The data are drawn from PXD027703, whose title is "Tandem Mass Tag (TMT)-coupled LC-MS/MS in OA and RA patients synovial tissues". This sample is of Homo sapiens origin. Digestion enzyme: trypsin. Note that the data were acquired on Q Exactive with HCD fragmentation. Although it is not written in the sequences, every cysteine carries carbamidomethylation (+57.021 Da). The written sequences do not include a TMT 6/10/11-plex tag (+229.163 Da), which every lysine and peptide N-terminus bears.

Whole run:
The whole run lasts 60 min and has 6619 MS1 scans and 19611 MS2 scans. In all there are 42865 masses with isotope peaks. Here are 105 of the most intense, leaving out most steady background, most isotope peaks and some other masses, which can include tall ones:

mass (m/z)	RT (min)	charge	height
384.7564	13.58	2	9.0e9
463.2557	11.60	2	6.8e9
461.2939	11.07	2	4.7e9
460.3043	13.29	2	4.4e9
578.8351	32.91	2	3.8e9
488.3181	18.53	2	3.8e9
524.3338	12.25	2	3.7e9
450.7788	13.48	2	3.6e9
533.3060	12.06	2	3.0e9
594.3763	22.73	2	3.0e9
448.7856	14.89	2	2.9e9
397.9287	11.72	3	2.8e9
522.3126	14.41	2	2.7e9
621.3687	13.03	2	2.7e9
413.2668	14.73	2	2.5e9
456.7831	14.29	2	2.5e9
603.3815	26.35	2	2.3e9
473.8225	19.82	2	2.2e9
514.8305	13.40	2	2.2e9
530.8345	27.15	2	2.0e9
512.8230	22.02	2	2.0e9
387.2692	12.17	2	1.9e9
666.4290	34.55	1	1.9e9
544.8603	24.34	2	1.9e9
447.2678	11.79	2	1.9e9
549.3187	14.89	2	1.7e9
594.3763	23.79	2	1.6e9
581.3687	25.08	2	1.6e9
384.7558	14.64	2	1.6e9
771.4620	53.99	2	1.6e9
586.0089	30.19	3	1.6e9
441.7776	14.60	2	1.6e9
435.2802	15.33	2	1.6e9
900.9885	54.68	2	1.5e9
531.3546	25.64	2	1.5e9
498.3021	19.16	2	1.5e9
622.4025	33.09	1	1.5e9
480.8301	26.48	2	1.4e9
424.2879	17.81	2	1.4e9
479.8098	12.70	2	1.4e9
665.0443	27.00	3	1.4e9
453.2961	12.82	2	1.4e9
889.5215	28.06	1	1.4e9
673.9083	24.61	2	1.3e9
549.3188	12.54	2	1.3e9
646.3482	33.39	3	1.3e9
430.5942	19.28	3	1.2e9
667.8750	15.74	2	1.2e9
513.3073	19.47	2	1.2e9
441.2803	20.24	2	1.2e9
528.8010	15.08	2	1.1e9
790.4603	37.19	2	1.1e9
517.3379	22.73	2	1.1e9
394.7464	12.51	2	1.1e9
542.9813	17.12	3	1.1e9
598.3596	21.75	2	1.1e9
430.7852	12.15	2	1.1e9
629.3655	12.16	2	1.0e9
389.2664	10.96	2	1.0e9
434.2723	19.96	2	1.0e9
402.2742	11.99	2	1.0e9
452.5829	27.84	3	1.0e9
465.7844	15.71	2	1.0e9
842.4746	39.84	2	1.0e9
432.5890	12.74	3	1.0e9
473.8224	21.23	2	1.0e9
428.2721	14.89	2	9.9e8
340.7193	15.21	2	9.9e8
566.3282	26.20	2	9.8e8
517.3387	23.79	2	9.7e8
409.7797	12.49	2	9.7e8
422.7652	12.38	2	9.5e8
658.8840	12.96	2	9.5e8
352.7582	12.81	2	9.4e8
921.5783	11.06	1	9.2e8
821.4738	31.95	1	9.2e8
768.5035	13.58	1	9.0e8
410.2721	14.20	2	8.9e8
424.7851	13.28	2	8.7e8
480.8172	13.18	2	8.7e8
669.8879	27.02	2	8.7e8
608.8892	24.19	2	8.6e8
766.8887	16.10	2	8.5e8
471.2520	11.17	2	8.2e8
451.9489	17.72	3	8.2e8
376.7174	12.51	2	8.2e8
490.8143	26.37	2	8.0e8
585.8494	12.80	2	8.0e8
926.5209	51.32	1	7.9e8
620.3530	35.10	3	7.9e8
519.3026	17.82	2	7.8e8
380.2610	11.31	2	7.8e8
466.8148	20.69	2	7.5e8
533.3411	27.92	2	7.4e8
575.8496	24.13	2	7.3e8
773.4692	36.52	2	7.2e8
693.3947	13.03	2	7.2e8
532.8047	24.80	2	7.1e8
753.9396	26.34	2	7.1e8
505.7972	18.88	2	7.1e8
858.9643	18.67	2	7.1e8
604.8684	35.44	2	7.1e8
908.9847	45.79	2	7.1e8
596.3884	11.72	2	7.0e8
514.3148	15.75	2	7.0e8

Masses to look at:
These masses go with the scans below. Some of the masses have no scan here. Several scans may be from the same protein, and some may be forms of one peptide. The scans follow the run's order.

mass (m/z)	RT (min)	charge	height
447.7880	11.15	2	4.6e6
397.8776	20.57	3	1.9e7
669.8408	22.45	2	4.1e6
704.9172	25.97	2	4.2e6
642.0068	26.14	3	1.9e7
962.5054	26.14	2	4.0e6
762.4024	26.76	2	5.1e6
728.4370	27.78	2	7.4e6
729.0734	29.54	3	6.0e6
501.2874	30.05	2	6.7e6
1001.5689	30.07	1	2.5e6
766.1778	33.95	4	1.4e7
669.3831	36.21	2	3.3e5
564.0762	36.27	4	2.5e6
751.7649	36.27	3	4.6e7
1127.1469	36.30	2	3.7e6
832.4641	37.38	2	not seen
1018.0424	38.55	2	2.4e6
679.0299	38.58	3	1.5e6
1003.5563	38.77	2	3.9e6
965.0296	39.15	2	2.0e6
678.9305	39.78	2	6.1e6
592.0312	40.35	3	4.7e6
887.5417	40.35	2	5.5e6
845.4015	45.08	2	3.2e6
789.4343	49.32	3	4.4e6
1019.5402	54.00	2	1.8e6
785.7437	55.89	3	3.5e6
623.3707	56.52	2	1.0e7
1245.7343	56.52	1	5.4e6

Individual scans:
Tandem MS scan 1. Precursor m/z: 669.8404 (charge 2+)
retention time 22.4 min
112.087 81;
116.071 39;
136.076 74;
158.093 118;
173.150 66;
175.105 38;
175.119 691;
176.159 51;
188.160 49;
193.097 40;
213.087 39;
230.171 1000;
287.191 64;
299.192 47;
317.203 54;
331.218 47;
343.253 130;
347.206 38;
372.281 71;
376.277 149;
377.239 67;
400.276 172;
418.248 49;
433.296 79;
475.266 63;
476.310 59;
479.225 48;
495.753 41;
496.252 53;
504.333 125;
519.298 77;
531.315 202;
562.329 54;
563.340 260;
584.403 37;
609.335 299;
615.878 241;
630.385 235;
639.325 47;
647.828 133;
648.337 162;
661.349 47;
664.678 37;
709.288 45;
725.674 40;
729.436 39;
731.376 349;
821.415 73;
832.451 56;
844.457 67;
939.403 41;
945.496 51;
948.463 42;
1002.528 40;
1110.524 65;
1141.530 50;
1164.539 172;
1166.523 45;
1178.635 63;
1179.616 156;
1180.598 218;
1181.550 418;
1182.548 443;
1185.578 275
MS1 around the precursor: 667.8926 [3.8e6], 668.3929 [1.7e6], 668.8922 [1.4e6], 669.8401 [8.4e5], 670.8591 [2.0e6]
Match: GLMVTCGTDR
Posterior probability: 60%
Fragment ions: immonium R-NH3 at 112.087, y1-NH3 at 158.093, y1 at 175.119, intact tag at 230.171, b1 at 287.191, a2 at 372.281, b2 at 400.276, b3 at 531.315, b4 at 630.385, y6 at 709.288, y8 at 939.403

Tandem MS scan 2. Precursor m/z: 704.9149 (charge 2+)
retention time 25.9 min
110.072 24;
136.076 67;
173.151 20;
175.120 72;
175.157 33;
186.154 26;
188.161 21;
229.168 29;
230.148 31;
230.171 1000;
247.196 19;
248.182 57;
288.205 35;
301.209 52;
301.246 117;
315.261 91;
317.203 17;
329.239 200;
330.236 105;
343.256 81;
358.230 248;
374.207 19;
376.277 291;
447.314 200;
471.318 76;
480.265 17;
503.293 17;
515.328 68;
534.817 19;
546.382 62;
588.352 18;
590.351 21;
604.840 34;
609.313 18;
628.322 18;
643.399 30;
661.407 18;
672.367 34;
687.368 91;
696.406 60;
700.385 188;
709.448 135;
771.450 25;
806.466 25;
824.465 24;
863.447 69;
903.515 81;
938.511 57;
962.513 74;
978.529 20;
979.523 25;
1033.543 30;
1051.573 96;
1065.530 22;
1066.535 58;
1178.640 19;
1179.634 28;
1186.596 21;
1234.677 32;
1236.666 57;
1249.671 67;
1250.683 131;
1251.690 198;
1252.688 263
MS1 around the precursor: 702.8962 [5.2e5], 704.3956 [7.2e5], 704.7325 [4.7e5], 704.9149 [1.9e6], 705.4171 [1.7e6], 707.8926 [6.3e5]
Match: QINDYVAK
Posterior probability: 99%
Fragment ions: immonium Y at 136.076, intact tag at 230.171, a1 at 330.236, b1 at 358.230, y1 at 376.277, y2 at 447.314, b2 at 471.318, y3 at 546.382, precursor-NH3++ at 696.406, b4 at 700.385, y4 at 709.448, y5-H2O at 806.466, y5 at 824.465, b5 at 863.447, y6 at 938.511, b6 at 962.513, b7 at 1033.543

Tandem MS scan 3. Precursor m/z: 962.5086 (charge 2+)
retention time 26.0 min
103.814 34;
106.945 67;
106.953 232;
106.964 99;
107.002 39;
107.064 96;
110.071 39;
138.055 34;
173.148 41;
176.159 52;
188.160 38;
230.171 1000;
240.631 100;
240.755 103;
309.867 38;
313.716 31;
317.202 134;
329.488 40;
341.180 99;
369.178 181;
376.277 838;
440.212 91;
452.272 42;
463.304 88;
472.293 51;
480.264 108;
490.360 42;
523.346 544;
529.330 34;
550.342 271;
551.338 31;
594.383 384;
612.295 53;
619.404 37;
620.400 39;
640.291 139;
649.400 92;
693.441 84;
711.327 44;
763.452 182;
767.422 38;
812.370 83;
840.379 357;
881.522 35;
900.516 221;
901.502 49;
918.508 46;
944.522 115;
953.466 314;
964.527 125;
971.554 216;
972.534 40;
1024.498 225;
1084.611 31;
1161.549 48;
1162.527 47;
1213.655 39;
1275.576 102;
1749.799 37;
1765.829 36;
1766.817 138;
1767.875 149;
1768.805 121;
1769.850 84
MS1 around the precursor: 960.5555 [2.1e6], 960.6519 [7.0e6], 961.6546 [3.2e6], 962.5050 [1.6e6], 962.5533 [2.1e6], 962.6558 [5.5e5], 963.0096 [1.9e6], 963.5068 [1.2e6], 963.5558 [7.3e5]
Match: SYCAEIAHNVSSK
Posterior probability: 99%
Fragment ions: immonium H at 110.071, intact tag at 230.171, b1 at 317.202, y1 at 376.277, a2 at 452.272, y2 at 463.304, b2 at 480.264, y3 at 550.342, a3 at 612.295, b3 at 640.291, y4 at 649.400, b4 at 711.327, y5 at 763.452, b5 at 840.379, y6 at 900.516, b6 at 953.466, y7 at 971.554, b7 at 1024.498, y8 at 1084.611, b8 at 1161.549, y9 at 1213.655, b9 at 1275.576

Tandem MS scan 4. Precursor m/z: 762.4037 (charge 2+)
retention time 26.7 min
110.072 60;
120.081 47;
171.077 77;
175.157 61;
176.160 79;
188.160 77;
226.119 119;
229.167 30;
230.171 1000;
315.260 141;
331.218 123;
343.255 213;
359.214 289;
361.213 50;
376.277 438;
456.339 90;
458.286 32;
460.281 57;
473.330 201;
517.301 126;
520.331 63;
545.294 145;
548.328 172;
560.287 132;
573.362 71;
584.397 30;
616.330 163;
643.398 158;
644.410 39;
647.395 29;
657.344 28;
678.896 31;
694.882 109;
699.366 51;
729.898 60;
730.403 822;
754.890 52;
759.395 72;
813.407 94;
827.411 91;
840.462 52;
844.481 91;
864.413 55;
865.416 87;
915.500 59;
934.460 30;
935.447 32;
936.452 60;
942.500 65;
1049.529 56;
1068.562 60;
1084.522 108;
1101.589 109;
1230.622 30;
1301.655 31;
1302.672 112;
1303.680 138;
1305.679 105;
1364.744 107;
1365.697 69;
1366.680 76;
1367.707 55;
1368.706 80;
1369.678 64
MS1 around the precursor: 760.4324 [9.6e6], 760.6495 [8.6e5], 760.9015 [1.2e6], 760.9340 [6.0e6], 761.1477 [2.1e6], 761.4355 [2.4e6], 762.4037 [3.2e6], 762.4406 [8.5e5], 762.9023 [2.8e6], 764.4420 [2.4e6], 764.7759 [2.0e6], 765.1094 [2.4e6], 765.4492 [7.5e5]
Match: EWAM[+15.9949]NVGDK
Posterior probability: 99%
Fragment ions: intact tag at 230.171, a1 at 331.218, b1 at 359.214, y1 at 376.277, a2 at 517.301, b2 at 545.294, y3 at 548.328, b3 at 616.330, y4 at 647.395, b4-CH4SO at 699.366, precursor-CH4SO++ at 730.403, b5-CH4SO at 813.407, y6-CH4SO at 844.481, y8-CH4SO at 1101.589

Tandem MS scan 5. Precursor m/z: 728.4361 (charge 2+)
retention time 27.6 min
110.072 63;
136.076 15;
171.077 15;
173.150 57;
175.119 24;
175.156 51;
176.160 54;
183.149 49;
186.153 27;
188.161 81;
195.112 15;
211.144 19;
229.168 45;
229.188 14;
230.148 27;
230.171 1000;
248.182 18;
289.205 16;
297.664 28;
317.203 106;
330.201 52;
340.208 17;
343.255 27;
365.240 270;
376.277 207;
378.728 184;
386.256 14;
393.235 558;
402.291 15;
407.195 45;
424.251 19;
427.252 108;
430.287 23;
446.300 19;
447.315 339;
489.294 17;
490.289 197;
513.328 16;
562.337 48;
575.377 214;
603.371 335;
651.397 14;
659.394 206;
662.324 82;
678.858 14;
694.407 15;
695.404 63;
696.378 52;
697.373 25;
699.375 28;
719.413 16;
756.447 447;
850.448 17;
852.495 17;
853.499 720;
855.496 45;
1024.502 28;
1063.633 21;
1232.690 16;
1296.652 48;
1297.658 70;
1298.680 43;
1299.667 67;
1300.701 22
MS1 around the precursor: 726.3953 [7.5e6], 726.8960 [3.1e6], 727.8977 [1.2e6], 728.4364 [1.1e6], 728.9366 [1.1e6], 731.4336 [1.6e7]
Match: YPIPPPDAK
Posterior probability: 99%
Fragment ions: immonium Y at 136.076, int PI-CO at 183.149, int PP at 195.112, int PI at 211.144, intact tag at 230.171, y4++ at 330.201, a1 at 365.240, y1 at 376.277, y5++ at 378.728, b1 at 393.235, int PPPD at 407.195, y6++ at 427.252, y2-NH3 at 430.287, y2 at 447.315, b2 at 490.289, y3 at 562.337, a3 at 575.377, b3 at 603.371, y4 at 659.394, y5 at 756.447, y6 at 853.499, y8 at 1063.633

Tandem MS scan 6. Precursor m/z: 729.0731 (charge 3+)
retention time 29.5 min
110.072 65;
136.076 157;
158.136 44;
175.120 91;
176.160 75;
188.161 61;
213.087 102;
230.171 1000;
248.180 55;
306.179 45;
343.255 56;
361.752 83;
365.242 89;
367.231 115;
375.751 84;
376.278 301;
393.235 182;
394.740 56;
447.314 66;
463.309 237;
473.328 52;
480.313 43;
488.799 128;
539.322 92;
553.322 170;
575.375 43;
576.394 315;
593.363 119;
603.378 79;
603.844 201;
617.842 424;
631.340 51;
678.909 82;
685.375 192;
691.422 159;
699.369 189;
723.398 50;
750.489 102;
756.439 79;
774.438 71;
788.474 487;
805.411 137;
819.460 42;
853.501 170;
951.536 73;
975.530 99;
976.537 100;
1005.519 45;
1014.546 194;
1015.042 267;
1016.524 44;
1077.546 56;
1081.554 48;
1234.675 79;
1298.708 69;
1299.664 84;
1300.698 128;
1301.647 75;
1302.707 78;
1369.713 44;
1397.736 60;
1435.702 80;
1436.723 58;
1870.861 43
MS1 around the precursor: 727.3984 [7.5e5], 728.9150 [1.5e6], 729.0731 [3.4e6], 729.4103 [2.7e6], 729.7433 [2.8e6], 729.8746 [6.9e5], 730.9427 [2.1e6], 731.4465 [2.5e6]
Match: YKPEEEYPDLSK
Posterior probability: 99%
Fragment ions: immonium Y at 136.076, int PD at 213.087, intact tag at 230.171, a1 at 365.242, b2++ at 375.751, y1 at 376.278, b1 at 393.235, y5++ at 394.740, y2 at 463.309, b4++ at 488.799, b5++ at 553.322, y3 at 576.394, b6++ at 617.842, y4 at 691.422, b7++ at 699.369, precursor-NH3+++ at 723.398, b2 at 750.489, y5 at 788.474, b9++ at 805.411, y6 at 951.536, b6 at 1234.675, b7 at 1397.736, y10 at 1435.702

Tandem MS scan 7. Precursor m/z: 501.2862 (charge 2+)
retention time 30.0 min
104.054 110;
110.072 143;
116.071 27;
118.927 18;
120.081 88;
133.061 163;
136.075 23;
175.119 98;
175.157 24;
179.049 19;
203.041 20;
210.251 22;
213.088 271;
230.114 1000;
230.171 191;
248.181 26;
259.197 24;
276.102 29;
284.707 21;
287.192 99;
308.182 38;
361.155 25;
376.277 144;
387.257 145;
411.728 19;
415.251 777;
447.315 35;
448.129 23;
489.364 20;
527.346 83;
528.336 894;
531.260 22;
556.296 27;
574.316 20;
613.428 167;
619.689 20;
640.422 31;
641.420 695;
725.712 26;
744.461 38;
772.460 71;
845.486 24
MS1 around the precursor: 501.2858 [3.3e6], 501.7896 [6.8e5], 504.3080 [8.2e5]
Match: GQILMPN
Posterior probability: 99%
Fragment ions: immonium M at 104.054, y1 at 133.061, y2-NH3 at 213.088, y2 at 230.114, intact tag at 230.171, a1 at 259.197, b1 at 287.192, y3 at 361.155, a2 at 387.257, b2 at 415.251, b3 at 528.336, a4 at 613.428, b4 at 641.420, a5 at 744.461, b5 at 772.460

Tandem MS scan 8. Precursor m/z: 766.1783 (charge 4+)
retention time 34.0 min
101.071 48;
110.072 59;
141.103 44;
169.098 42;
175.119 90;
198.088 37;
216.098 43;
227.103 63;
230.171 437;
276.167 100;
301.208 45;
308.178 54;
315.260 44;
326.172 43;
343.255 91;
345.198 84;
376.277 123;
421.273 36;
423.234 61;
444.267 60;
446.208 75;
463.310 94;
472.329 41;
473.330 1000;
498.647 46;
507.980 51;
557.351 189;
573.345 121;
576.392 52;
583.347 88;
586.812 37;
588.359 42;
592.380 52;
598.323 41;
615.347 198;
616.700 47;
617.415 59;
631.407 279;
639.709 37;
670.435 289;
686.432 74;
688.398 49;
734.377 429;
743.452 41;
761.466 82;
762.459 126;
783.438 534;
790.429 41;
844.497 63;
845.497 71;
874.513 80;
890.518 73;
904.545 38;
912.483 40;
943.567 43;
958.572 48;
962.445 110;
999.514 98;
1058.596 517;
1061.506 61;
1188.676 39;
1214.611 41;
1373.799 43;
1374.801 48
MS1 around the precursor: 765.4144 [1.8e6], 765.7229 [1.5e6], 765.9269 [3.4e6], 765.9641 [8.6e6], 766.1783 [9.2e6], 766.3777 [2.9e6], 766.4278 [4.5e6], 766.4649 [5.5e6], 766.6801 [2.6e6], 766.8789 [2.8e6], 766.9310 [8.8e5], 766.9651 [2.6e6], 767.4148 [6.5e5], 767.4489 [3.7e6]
Match: DVLLPHKPYPEVSQSEPAPLETR with an M+1 precursor
Posterior probability: 99%
Fragment ions: immonium Q at 101.071, immonium H at 110.072, y1 at 175.119, intact tag at 230.171, y2 at 276.167, y5++ at 308.178, int PEV at 326.172, b1 at 345.198, b7+++ at 421.273, b2 at 444.267, b9+++ at 507.980, b3 at 557.351, b11+++ at 583.347, int PHK at 592.380, y5-NH3 at 598.323, y5 at 615.347, b7++ at 631.407, b4 at 670.435, b9++ at 761.466, y7 at 783.438, b11++ at 874.513, b6 at 904.545, y8 at 912.483, y9 at 999.514, y11 at 1214.611

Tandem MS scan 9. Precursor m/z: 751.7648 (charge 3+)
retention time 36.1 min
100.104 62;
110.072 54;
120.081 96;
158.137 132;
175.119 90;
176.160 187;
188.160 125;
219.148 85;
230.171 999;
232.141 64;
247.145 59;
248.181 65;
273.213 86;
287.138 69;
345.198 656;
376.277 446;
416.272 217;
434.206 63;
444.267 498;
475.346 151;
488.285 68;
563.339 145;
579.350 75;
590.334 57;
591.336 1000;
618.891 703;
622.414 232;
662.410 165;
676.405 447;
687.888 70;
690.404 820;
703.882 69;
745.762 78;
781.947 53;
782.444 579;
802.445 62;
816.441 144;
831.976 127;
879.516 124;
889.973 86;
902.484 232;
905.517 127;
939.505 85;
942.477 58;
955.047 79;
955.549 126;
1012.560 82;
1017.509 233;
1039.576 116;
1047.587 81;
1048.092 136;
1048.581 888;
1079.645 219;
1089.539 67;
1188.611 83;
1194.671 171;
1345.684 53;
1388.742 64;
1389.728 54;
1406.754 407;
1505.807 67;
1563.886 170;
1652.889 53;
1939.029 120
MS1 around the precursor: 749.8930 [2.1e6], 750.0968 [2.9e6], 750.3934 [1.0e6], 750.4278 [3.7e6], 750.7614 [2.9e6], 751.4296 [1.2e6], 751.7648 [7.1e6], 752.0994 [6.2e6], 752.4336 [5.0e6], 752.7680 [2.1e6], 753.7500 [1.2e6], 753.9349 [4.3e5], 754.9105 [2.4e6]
Match: DVFVPDDKQEFVK
Posterior probability: 99%
Fragment ions: immonium F at 120.081, int VF-CO at 219.148, intact tag at 230.171, int VF at 247.145, b1 at 345.198, y1 at 376.277, a2 at 416.272, b2 at 444.267, y2 at 475.346, a3 at 563.339, b3 at 591.336, y6++ at 618.891, y3 at 622.414, a4 at 662.410, y7++ at 676.405, b8++ at 687.888, b4 at 690.404, precursor-H2O+++ at 745.762, y9++ at 782.444, b10++ at 816.441, y10++ at 831.976, y5 at 879.516, b11++ at 889.973, b6 at 902.484, y11++ at 905.517, b12++ at 939.505, int PDDKQE at 942.477, y12++ at 955.047, y12++ 13C at 955.549, b7 at 1017.509, y9 at 1563.886

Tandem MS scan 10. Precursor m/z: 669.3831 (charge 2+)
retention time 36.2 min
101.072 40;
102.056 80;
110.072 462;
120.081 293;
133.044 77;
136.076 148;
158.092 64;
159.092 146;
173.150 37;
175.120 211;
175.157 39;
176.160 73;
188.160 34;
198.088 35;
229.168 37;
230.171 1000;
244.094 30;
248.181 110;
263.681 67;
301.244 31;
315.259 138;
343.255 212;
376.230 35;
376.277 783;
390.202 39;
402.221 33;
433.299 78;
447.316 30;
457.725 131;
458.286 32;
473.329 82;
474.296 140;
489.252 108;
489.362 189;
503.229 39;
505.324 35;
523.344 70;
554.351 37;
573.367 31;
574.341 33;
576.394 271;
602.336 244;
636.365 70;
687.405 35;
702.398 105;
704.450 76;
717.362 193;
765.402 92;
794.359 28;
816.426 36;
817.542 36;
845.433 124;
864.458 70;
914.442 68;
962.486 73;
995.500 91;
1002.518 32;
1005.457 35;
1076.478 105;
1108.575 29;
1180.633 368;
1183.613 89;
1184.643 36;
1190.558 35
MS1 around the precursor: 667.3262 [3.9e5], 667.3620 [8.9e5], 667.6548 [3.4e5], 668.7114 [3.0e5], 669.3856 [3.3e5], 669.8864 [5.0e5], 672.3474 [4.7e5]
Match: LMVEMEK
Posterior probability: 99%
Fragment ions: immonium E at 102.056, intact tag at 230.171, a1 at 315.259, b1 at 343.255, y1 at 376.277, b2 at 474.296, y6-H2O++ at 489.252, y2 at 505.324, b3 at 573.367, y3 at 636.365, b4 at 702.398, y4 at 765.402, y5 at 864.458, b6 at 962.486, y6 at 995.500

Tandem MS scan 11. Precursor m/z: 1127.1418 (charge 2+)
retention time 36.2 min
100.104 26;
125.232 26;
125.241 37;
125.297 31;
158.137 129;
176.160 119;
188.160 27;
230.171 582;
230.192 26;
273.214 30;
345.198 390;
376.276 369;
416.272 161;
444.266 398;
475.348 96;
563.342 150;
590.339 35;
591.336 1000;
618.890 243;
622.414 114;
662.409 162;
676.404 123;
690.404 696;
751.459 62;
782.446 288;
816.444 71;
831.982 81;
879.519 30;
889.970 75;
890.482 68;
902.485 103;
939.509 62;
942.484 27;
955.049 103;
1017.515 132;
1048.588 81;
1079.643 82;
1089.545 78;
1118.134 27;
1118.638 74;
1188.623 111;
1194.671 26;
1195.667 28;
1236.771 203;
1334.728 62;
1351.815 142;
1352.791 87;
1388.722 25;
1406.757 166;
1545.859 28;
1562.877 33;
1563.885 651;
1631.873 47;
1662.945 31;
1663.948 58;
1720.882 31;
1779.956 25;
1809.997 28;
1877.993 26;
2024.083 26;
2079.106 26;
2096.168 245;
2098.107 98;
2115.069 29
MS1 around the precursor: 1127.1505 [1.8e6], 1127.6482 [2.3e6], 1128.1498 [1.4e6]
Same neutral mass as scan 9, in a different charge state and at about the same time. Shared peaks include that scan's y3, y5, y6++, y7++, y9, y9++, y10++ and y12++.
Match: DVFVPDDKQEFVK
Posterior probability: 99%
Fragment ions: intact tag at 230.171, b1 at 345.198, y1 at 376.276, a2 at 416.272, b2 at 444.266, y2 at 475.348, a3 at 563.342, b3 at 591.336, y6++ at 618.890, y3 at 622.414, a4 at 662.409, y7++ at 676.404, b4 at 690.404, y4 at 751.459, y9++ at 782.446, b10++ at 816.444, y10++ at 831.982, y5 at 879.519, b11++ at 889.970, b6 at 902.485, b12++ at 939.509, y12++ at 955.049, b7 at 1017.515, precursor-H2O++ at 1118.134, precursor-NH3++ at 1118.638, y6 at 1236.771, y7 at 1351.815, y9-H2O at 1545.859, y9 at 1563.885, b10 at 1631.873, y10 at 1662.945, y10 13C at 1663.948, b12 at 1877.993

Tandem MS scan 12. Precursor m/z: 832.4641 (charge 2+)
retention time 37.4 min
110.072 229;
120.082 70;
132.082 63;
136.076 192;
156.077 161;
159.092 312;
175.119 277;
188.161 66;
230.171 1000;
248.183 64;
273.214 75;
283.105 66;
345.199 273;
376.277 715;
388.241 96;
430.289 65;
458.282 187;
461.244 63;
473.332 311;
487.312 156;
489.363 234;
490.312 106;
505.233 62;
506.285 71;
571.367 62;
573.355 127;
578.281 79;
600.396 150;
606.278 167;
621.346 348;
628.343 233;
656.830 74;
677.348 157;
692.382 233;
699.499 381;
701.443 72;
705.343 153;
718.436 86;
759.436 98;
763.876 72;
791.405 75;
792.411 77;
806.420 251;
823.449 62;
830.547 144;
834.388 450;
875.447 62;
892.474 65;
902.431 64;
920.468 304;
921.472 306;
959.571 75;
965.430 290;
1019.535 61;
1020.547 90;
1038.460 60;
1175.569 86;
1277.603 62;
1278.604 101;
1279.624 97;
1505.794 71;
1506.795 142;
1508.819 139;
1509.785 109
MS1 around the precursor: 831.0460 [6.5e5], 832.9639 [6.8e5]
Match: DCTVEMPILK
Posterior probability: 99%
Fragment ions: intact tag at 230.171, b1 at 345.199, y1 at 376.277, y2 at 489.363, b2 at 505.233, a3 at 578.281, b3 at 606.278, a4 at 677.348, y4 at 699.499, b4 at 705.343, y5 at 830.547, b5 at 834.388, b6 at 965.430, b8 at 1175.569

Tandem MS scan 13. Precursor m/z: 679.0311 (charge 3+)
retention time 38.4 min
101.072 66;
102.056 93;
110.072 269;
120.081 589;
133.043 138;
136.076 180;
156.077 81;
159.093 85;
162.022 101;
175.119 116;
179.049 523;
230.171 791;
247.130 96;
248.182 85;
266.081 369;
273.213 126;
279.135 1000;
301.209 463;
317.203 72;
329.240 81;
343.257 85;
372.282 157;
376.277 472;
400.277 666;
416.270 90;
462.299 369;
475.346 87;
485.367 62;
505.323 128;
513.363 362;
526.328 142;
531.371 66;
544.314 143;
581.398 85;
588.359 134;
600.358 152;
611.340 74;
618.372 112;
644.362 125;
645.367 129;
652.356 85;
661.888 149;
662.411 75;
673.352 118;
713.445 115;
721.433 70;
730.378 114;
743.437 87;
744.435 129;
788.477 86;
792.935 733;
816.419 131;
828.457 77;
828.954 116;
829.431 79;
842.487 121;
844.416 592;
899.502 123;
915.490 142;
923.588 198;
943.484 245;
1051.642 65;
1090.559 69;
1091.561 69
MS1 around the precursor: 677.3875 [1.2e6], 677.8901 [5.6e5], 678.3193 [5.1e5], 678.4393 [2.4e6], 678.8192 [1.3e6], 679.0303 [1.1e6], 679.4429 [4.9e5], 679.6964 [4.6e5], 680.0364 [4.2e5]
Match: VIRPLDQPSSFDATPY
Posterior probability: 99%
Fragment ions: immonium Q at 101.072, immonium F at 120.081, immonium Y at 136.076, intact tag at 230.171, y2 at 279.135, b1 at 329.240, b6++ at 462.299, b7++ at 526.328, b3-NH3 at 581.398, b9++ at 618.372, b10++ at 661.888, precursor-NH3+++ at 673.352, b12++ at 792.935, b13++ at 828.457, b13++ 13C at 828.954, b6 at 923.588, b7 at 1051.642

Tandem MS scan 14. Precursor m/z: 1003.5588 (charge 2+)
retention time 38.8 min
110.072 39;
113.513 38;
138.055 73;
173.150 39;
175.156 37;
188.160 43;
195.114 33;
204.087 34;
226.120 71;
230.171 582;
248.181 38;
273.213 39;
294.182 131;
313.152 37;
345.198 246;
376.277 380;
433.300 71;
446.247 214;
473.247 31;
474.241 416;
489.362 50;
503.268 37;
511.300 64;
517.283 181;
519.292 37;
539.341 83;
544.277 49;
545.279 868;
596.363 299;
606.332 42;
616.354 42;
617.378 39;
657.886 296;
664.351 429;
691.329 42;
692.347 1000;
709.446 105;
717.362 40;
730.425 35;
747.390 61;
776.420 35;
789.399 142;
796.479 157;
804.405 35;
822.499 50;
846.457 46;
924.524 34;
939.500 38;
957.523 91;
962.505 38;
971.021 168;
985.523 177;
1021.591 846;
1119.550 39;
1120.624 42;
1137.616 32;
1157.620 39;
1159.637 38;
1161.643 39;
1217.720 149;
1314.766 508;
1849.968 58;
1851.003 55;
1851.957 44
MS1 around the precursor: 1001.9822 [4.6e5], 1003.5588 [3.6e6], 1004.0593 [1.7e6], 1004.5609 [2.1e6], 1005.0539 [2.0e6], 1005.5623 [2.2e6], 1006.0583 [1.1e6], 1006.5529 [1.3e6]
Match: DEAFPPVPQSLGYK
Posterior probability: 99%
Fragment ions: int PP at 195.114, int PQ at 226.120, intact tag at 230.171, int PPV at 294.182, int PQS at 313.152, b1 at 345.198, y1 at 376.277, a2 at 446.247, b2 at 474.241, y7++ at 511.300, a3 at 517.283, int PPVPQ at 519.292, y2 at 539.341, b3 at 545.279, y3 at 596.363, y10++ at 657.886, a4 at 664.351, b4 at 692.347, y4 at 709.446, b5 at 789.399, y5 at 796.479, a7 at 957.523, b7 at 985.523, y7 at 1021.591, y9 at 1217.720, y10 at 1314.766

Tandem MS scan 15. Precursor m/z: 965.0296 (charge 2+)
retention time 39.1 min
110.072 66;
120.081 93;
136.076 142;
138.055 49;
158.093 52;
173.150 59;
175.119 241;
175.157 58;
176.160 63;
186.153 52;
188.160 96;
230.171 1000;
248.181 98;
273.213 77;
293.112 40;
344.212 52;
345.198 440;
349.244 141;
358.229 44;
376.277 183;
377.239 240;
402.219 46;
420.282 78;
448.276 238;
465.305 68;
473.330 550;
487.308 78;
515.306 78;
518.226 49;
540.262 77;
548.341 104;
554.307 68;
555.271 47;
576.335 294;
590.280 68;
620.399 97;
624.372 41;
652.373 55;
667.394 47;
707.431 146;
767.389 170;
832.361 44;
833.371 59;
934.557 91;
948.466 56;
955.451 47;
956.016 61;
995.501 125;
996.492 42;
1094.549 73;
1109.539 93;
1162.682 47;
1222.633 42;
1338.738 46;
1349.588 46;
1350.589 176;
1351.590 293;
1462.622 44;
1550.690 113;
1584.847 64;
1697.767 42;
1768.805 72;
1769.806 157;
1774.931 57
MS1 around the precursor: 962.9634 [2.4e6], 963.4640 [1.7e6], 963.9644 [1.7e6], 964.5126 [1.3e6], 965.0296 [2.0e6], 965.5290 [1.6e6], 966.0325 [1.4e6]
Match: N[+0.9840]GIHDLDNISFPK
Posterior probability: 99%
Fragment ions: immonium H at 110.072, immonium F at 120.081, intact tag at 230.171, b1 at 345.198, y1 at 376.277, b2 at 402.219, y2 at 473.330, a3 at 487.308, b3 at 515.306, b8++ at 555.271, y3 at 620.399, y4 at 707.431, b5 at 767.389, y6 at 934.557, precursor-H2O++ at 956.016, b7 at 995.501, b8 at 1109.539, y8 at 1162.682, b9 at 1222.633, y12 at 1584.847

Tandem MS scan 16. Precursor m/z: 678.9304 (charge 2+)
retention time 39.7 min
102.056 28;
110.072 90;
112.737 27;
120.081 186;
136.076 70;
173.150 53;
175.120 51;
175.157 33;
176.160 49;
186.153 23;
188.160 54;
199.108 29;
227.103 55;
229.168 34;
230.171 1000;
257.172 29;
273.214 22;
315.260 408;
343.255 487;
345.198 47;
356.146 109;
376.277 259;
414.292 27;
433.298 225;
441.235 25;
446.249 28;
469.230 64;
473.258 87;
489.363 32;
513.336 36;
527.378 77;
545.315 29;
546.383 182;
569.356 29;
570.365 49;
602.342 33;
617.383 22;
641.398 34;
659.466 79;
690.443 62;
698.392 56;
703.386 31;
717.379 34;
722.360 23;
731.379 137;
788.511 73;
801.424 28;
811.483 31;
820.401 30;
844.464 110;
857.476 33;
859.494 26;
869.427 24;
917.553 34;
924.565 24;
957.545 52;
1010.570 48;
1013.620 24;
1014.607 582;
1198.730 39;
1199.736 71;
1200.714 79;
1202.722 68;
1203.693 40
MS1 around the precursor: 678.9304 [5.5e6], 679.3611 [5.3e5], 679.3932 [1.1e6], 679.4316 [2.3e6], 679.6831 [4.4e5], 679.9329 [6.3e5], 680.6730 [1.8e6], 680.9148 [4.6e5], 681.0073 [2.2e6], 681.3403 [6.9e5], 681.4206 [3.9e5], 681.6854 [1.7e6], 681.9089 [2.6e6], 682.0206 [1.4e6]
Match: IPEEILGK
Posterior probability: 99%
Fragment ions: immonium E at 102.056, int PE-CO at 199.108, int PE at 227.103, intact tag at 230.171, a1 at 315.260, b1 at 343.255, int PEE at 356.146, y1 at 376.277, y2 at 433.298, int PEEI at 469.230, y3 at 546.383, b3 at 569.356, y4 at 659.466, b4 at 698.392, y5 at 788.511, b5 at 811.483, y6 at 917.553, b6 at 924.565, y7 at 1014.607

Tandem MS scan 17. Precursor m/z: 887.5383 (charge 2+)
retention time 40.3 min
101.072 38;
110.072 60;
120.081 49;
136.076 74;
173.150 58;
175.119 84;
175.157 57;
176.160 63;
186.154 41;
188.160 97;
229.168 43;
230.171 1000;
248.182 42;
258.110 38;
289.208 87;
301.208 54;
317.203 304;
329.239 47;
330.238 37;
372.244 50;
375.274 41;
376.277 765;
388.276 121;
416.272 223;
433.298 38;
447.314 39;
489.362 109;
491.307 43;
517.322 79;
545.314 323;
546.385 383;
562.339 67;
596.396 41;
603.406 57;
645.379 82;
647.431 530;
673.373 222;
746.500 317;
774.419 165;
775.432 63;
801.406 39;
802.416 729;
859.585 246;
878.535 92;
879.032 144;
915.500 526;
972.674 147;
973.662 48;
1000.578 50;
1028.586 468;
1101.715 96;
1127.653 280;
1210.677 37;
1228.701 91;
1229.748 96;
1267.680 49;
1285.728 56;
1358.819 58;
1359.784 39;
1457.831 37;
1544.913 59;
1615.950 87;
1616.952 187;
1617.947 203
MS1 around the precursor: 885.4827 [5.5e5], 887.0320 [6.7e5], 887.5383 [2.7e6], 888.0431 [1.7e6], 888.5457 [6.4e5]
Match: SVEQEILVTGIK
Posterior probability: 99%
Fragment ions: immonium Q at 101.072, intact tag at 230.171, int EQ at 258.110, a1 at 289.208, b1 at 317.203, y1 at 376.277, a2 at 388.276, b2 at 416.272, y2 at 489.362, a3 at 517.322, b3 at 545.314, y3 at 546.385, a4 at 645.379, y4 at 647.431, b4 at 673.373, y5 at 746.500, a5 at 774.419, b5 at 802.416, y6 at 859.585, precursor-H2O++ at 878.535, precursor-NH3++ at 879.032, b6 at 915.500, y7 at 972.674, b7 at 1028.586, y8 at 1101.715, b8 at 1127.653, b9 at 1228.701, b10 at 1285.728, y10 at 1358.819

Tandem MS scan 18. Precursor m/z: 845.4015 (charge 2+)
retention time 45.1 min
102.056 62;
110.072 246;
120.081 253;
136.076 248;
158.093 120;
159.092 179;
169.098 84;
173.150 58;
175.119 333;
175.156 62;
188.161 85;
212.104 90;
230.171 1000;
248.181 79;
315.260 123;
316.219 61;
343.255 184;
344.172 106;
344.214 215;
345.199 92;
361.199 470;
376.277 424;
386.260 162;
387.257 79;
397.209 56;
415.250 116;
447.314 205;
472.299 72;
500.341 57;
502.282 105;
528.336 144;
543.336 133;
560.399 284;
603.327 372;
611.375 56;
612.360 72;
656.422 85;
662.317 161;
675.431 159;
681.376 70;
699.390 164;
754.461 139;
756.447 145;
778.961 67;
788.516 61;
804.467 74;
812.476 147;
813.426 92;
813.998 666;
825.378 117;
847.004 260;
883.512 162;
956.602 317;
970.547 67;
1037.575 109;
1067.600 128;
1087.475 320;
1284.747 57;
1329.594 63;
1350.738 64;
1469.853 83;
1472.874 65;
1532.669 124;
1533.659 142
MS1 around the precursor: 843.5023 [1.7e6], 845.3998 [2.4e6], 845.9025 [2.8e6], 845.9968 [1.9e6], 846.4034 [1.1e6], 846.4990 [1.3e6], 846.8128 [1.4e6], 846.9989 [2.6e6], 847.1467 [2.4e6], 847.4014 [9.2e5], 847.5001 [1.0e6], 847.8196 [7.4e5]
Match: NASCYFDIEWR
Posterior probability: 99%
Fragment ions: immonium E at 102.056, immonium F at 120.081, immonium Y at 136.076, y1-NH3 at 158.093, immonium W at 159.092, y1 at 175.119, intact tag at 230.171, a1 at 316.219, y2-NH3 at 344.172, b1 at 344.214, y2 at 361.199, a2 at 387.257, b2 at 415.250, b3 at 502.282, y4 at 603.327, b4 at 662.317, b5 at 825.378, b7 at 1087.475, b9 at 1329.594

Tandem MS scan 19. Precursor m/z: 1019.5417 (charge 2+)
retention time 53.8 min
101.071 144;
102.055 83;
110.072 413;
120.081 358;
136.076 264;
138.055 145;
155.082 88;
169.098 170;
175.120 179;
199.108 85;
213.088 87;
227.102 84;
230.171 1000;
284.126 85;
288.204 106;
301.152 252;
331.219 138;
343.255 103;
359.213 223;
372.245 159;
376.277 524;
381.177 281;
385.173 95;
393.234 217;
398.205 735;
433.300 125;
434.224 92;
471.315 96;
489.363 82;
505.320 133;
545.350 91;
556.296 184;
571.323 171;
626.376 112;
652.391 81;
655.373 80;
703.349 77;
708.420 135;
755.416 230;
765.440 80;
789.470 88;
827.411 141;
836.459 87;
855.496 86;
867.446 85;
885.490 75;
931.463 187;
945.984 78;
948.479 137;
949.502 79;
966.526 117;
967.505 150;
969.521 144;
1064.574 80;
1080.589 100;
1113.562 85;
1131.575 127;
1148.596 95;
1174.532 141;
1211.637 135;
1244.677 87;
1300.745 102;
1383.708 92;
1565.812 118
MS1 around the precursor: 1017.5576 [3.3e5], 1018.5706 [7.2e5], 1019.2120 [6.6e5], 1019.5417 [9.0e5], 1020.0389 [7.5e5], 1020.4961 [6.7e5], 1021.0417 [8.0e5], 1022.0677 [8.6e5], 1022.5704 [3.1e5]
Match: YYVGDTMDVLFEK
Posterior probability: 99%
Fragment ions: immonium E at 102.055, immonium F at 120.081, immonium Y at 136.076, intact tag at 230.171, y1 at 376.277, b1 at 393.234, y2 at 505.320, b2 at 556.296, y3 at 652.391, b3 at 655.373, b5 at 827.411, b8 at 1174.532, y8 at 1211.637, y10 at 1383.708

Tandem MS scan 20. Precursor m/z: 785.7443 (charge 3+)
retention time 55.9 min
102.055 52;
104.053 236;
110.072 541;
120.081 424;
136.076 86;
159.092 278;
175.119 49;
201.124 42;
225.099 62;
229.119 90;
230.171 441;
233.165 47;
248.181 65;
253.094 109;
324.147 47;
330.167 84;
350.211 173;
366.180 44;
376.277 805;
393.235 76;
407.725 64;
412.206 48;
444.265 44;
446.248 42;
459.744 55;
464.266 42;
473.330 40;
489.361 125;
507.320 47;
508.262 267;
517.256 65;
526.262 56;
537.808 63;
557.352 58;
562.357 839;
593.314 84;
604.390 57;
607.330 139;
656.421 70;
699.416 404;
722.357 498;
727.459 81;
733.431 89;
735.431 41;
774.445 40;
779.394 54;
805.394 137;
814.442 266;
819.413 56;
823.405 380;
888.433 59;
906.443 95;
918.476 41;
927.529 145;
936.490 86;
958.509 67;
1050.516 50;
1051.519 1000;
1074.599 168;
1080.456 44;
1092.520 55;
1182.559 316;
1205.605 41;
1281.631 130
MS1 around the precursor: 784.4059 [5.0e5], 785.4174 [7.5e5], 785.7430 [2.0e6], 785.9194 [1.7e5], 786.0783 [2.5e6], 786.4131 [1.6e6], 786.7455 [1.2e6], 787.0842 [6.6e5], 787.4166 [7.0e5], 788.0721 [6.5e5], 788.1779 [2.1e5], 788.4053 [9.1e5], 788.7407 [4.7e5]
Match: YDVDTLDMVFLDHWK
Posterior probability: 99%
Fragment ions: immonium M at 104.053, immonium H at 110.072, immonium F at 120.081, immonium Y at 136.076, immonium W at 159.092, int LD-CO at 201.124, int DH-CO at 225.099, int LD at 229.119, intact tag at 230.171, int DH at 253.094, int HW at 324.147, int DTL at 330.167, y3++ at 350.211, int LDH at 366.180, y1 at 376.277, b1 at 393.235, y4++ at 407.725, y5++ at 464.266, b2 at 508.262, y2 at 562.357, b3 at 607.330, y3 at 699.416, b4 at 722.357, b5-H2O at 805.394, y4 at 814.442, b5 at 823.405, b13-H2O++ at 888.433, b6-H2O at 918.476, y5 at 927.529, b6 at 936.490, b7 at 1051.519, y6 at 1074.599, b8 at 1182.559, b9 at 1281.631

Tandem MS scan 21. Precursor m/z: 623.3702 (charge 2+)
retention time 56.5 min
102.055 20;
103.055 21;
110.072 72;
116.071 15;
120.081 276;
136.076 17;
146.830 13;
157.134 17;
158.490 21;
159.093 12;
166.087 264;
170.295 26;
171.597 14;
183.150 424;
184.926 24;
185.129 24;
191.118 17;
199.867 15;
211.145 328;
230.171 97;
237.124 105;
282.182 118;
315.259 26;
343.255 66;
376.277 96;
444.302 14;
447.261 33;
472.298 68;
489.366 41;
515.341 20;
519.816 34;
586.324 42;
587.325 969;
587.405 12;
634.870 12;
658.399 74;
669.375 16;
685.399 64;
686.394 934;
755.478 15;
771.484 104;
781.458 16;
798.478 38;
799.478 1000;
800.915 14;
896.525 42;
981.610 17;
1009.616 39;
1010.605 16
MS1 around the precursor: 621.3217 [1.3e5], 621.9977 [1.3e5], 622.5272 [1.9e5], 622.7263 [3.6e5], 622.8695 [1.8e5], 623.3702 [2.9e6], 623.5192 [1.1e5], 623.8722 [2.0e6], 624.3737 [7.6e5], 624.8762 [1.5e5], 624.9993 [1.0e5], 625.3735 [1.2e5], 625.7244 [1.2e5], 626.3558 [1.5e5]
Match: LEDVLPLAF
Posterior probability: 99%
Fragment ions: immonium E at 102.055, immonium F at 120.081, int LA-CO at 157.134, y1 at 166.087, int LP-CO at 183.150, int LA at 185.129, int LP at 211.145, intact tag at 230.171, y2 at 237.124, int PLA at 282.182, a1 at 315.259, b1 at 343.255, a2 at 444.302, y4 at 447.261, b2 at 472.298, b3 at 587.325, a4 at 658.399, b4 at 686.394, a5 at 771.484, b5 at 799.478, b6 at 896.525, b7 at 1009.616

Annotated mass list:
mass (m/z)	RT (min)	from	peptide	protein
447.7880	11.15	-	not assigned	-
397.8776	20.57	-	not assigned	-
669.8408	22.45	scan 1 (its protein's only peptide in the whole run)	GLMVTCGTDR (uncertain)	WDFY1, if the peptide is right (rests on one peptide)
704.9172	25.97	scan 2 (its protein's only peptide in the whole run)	QINDYVAK	SERPINA5 (rests on one peptide)
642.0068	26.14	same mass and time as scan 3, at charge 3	SYCAEIAHNVSSK	RPL32
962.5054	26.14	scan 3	SYCAEIAHNVSSK	RPL32
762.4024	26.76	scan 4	EWAM[+15.9949]NVGDK	COMT
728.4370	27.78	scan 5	YPIPPPDAK	MAP2K2 (or a close relative)
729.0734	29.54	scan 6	YKPEEEYPDLSK	CKM
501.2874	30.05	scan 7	GQILMPN	RPL32
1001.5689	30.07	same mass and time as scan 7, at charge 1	GQILMPN	RPL32
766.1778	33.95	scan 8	DVLLPHKPYPEVSQSEPAPLETR with an M+1 precursor	ABI3BP
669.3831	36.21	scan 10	LMVEMEK	CKM
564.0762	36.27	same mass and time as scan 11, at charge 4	DVFVPDDKQEFVK	MYH7
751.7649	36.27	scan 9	DVFVPDDKQEFVK	MYH7
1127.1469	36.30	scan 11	DVFVPDDKQEFVK	MYH7
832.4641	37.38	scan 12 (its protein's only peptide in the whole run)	DCTVEMPILK	CTBP1 (or a close relative) (rests on one peptide)
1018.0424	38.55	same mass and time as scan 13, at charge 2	VIRPLDQPSSFDATPY	CAND1
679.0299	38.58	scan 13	VIRPLDQPSSFDATPY	CAND1
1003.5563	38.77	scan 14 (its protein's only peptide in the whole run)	DEAFPPVPQSLGYK	CAPN1 (rests on one peptide)
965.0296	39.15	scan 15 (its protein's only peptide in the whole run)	N[+0.9840]GIHDLDNISFPK	PSMB2 (rests on one peptide)
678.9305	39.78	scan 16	IPEEILGK	MAP2K2 (or a close relative)
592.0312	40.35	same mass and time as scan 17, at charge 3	SVEQEILVTGIK	ATP5F1B
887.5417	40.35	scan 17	SVEQEILVTGIK	ATP5F1B
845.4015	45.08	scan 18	NASCYFDIEWR	FSCN1
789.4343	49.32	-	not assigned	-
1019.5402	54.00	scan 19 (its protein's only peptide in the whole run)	YYVGDTMDVLFEK	HAAO (rests on one peptide)
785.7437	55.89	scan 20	YDVDTLDMVFLDHWK	COMT
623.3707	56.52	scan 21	LEDVLPLAF	HP1BP3
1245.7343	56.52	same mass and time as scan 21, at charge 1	LEDVLPLAF	HP1BP3

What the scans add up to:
- Scans 3 and 7: 2 peptides of Large ribosomal subunit protein eL32 (RPL32, P62910). These scans cover residues 51-57 and 94-106 of its 135 residues.
- Scans 4 and 20: 2 peptides of Catechol O-methyltransferase (COMT, P21964). These scans cover residues 87-95 and 180-194 of its 271 residues.
- Scans 5 and 16: 2 peptides of Dual specificity mitogen-activated protein kinase kinase 2 (MAP2K2, P36507). These scans cover residues 165-172 and 265-273 of its 400 residues. Each could also come from a close relative.
- Scans 6 and 10: 2 peptides of Creatine kinase M-type (CKM, P06732). These scans cover residues 14-25 and 359-365 of its 381 residues.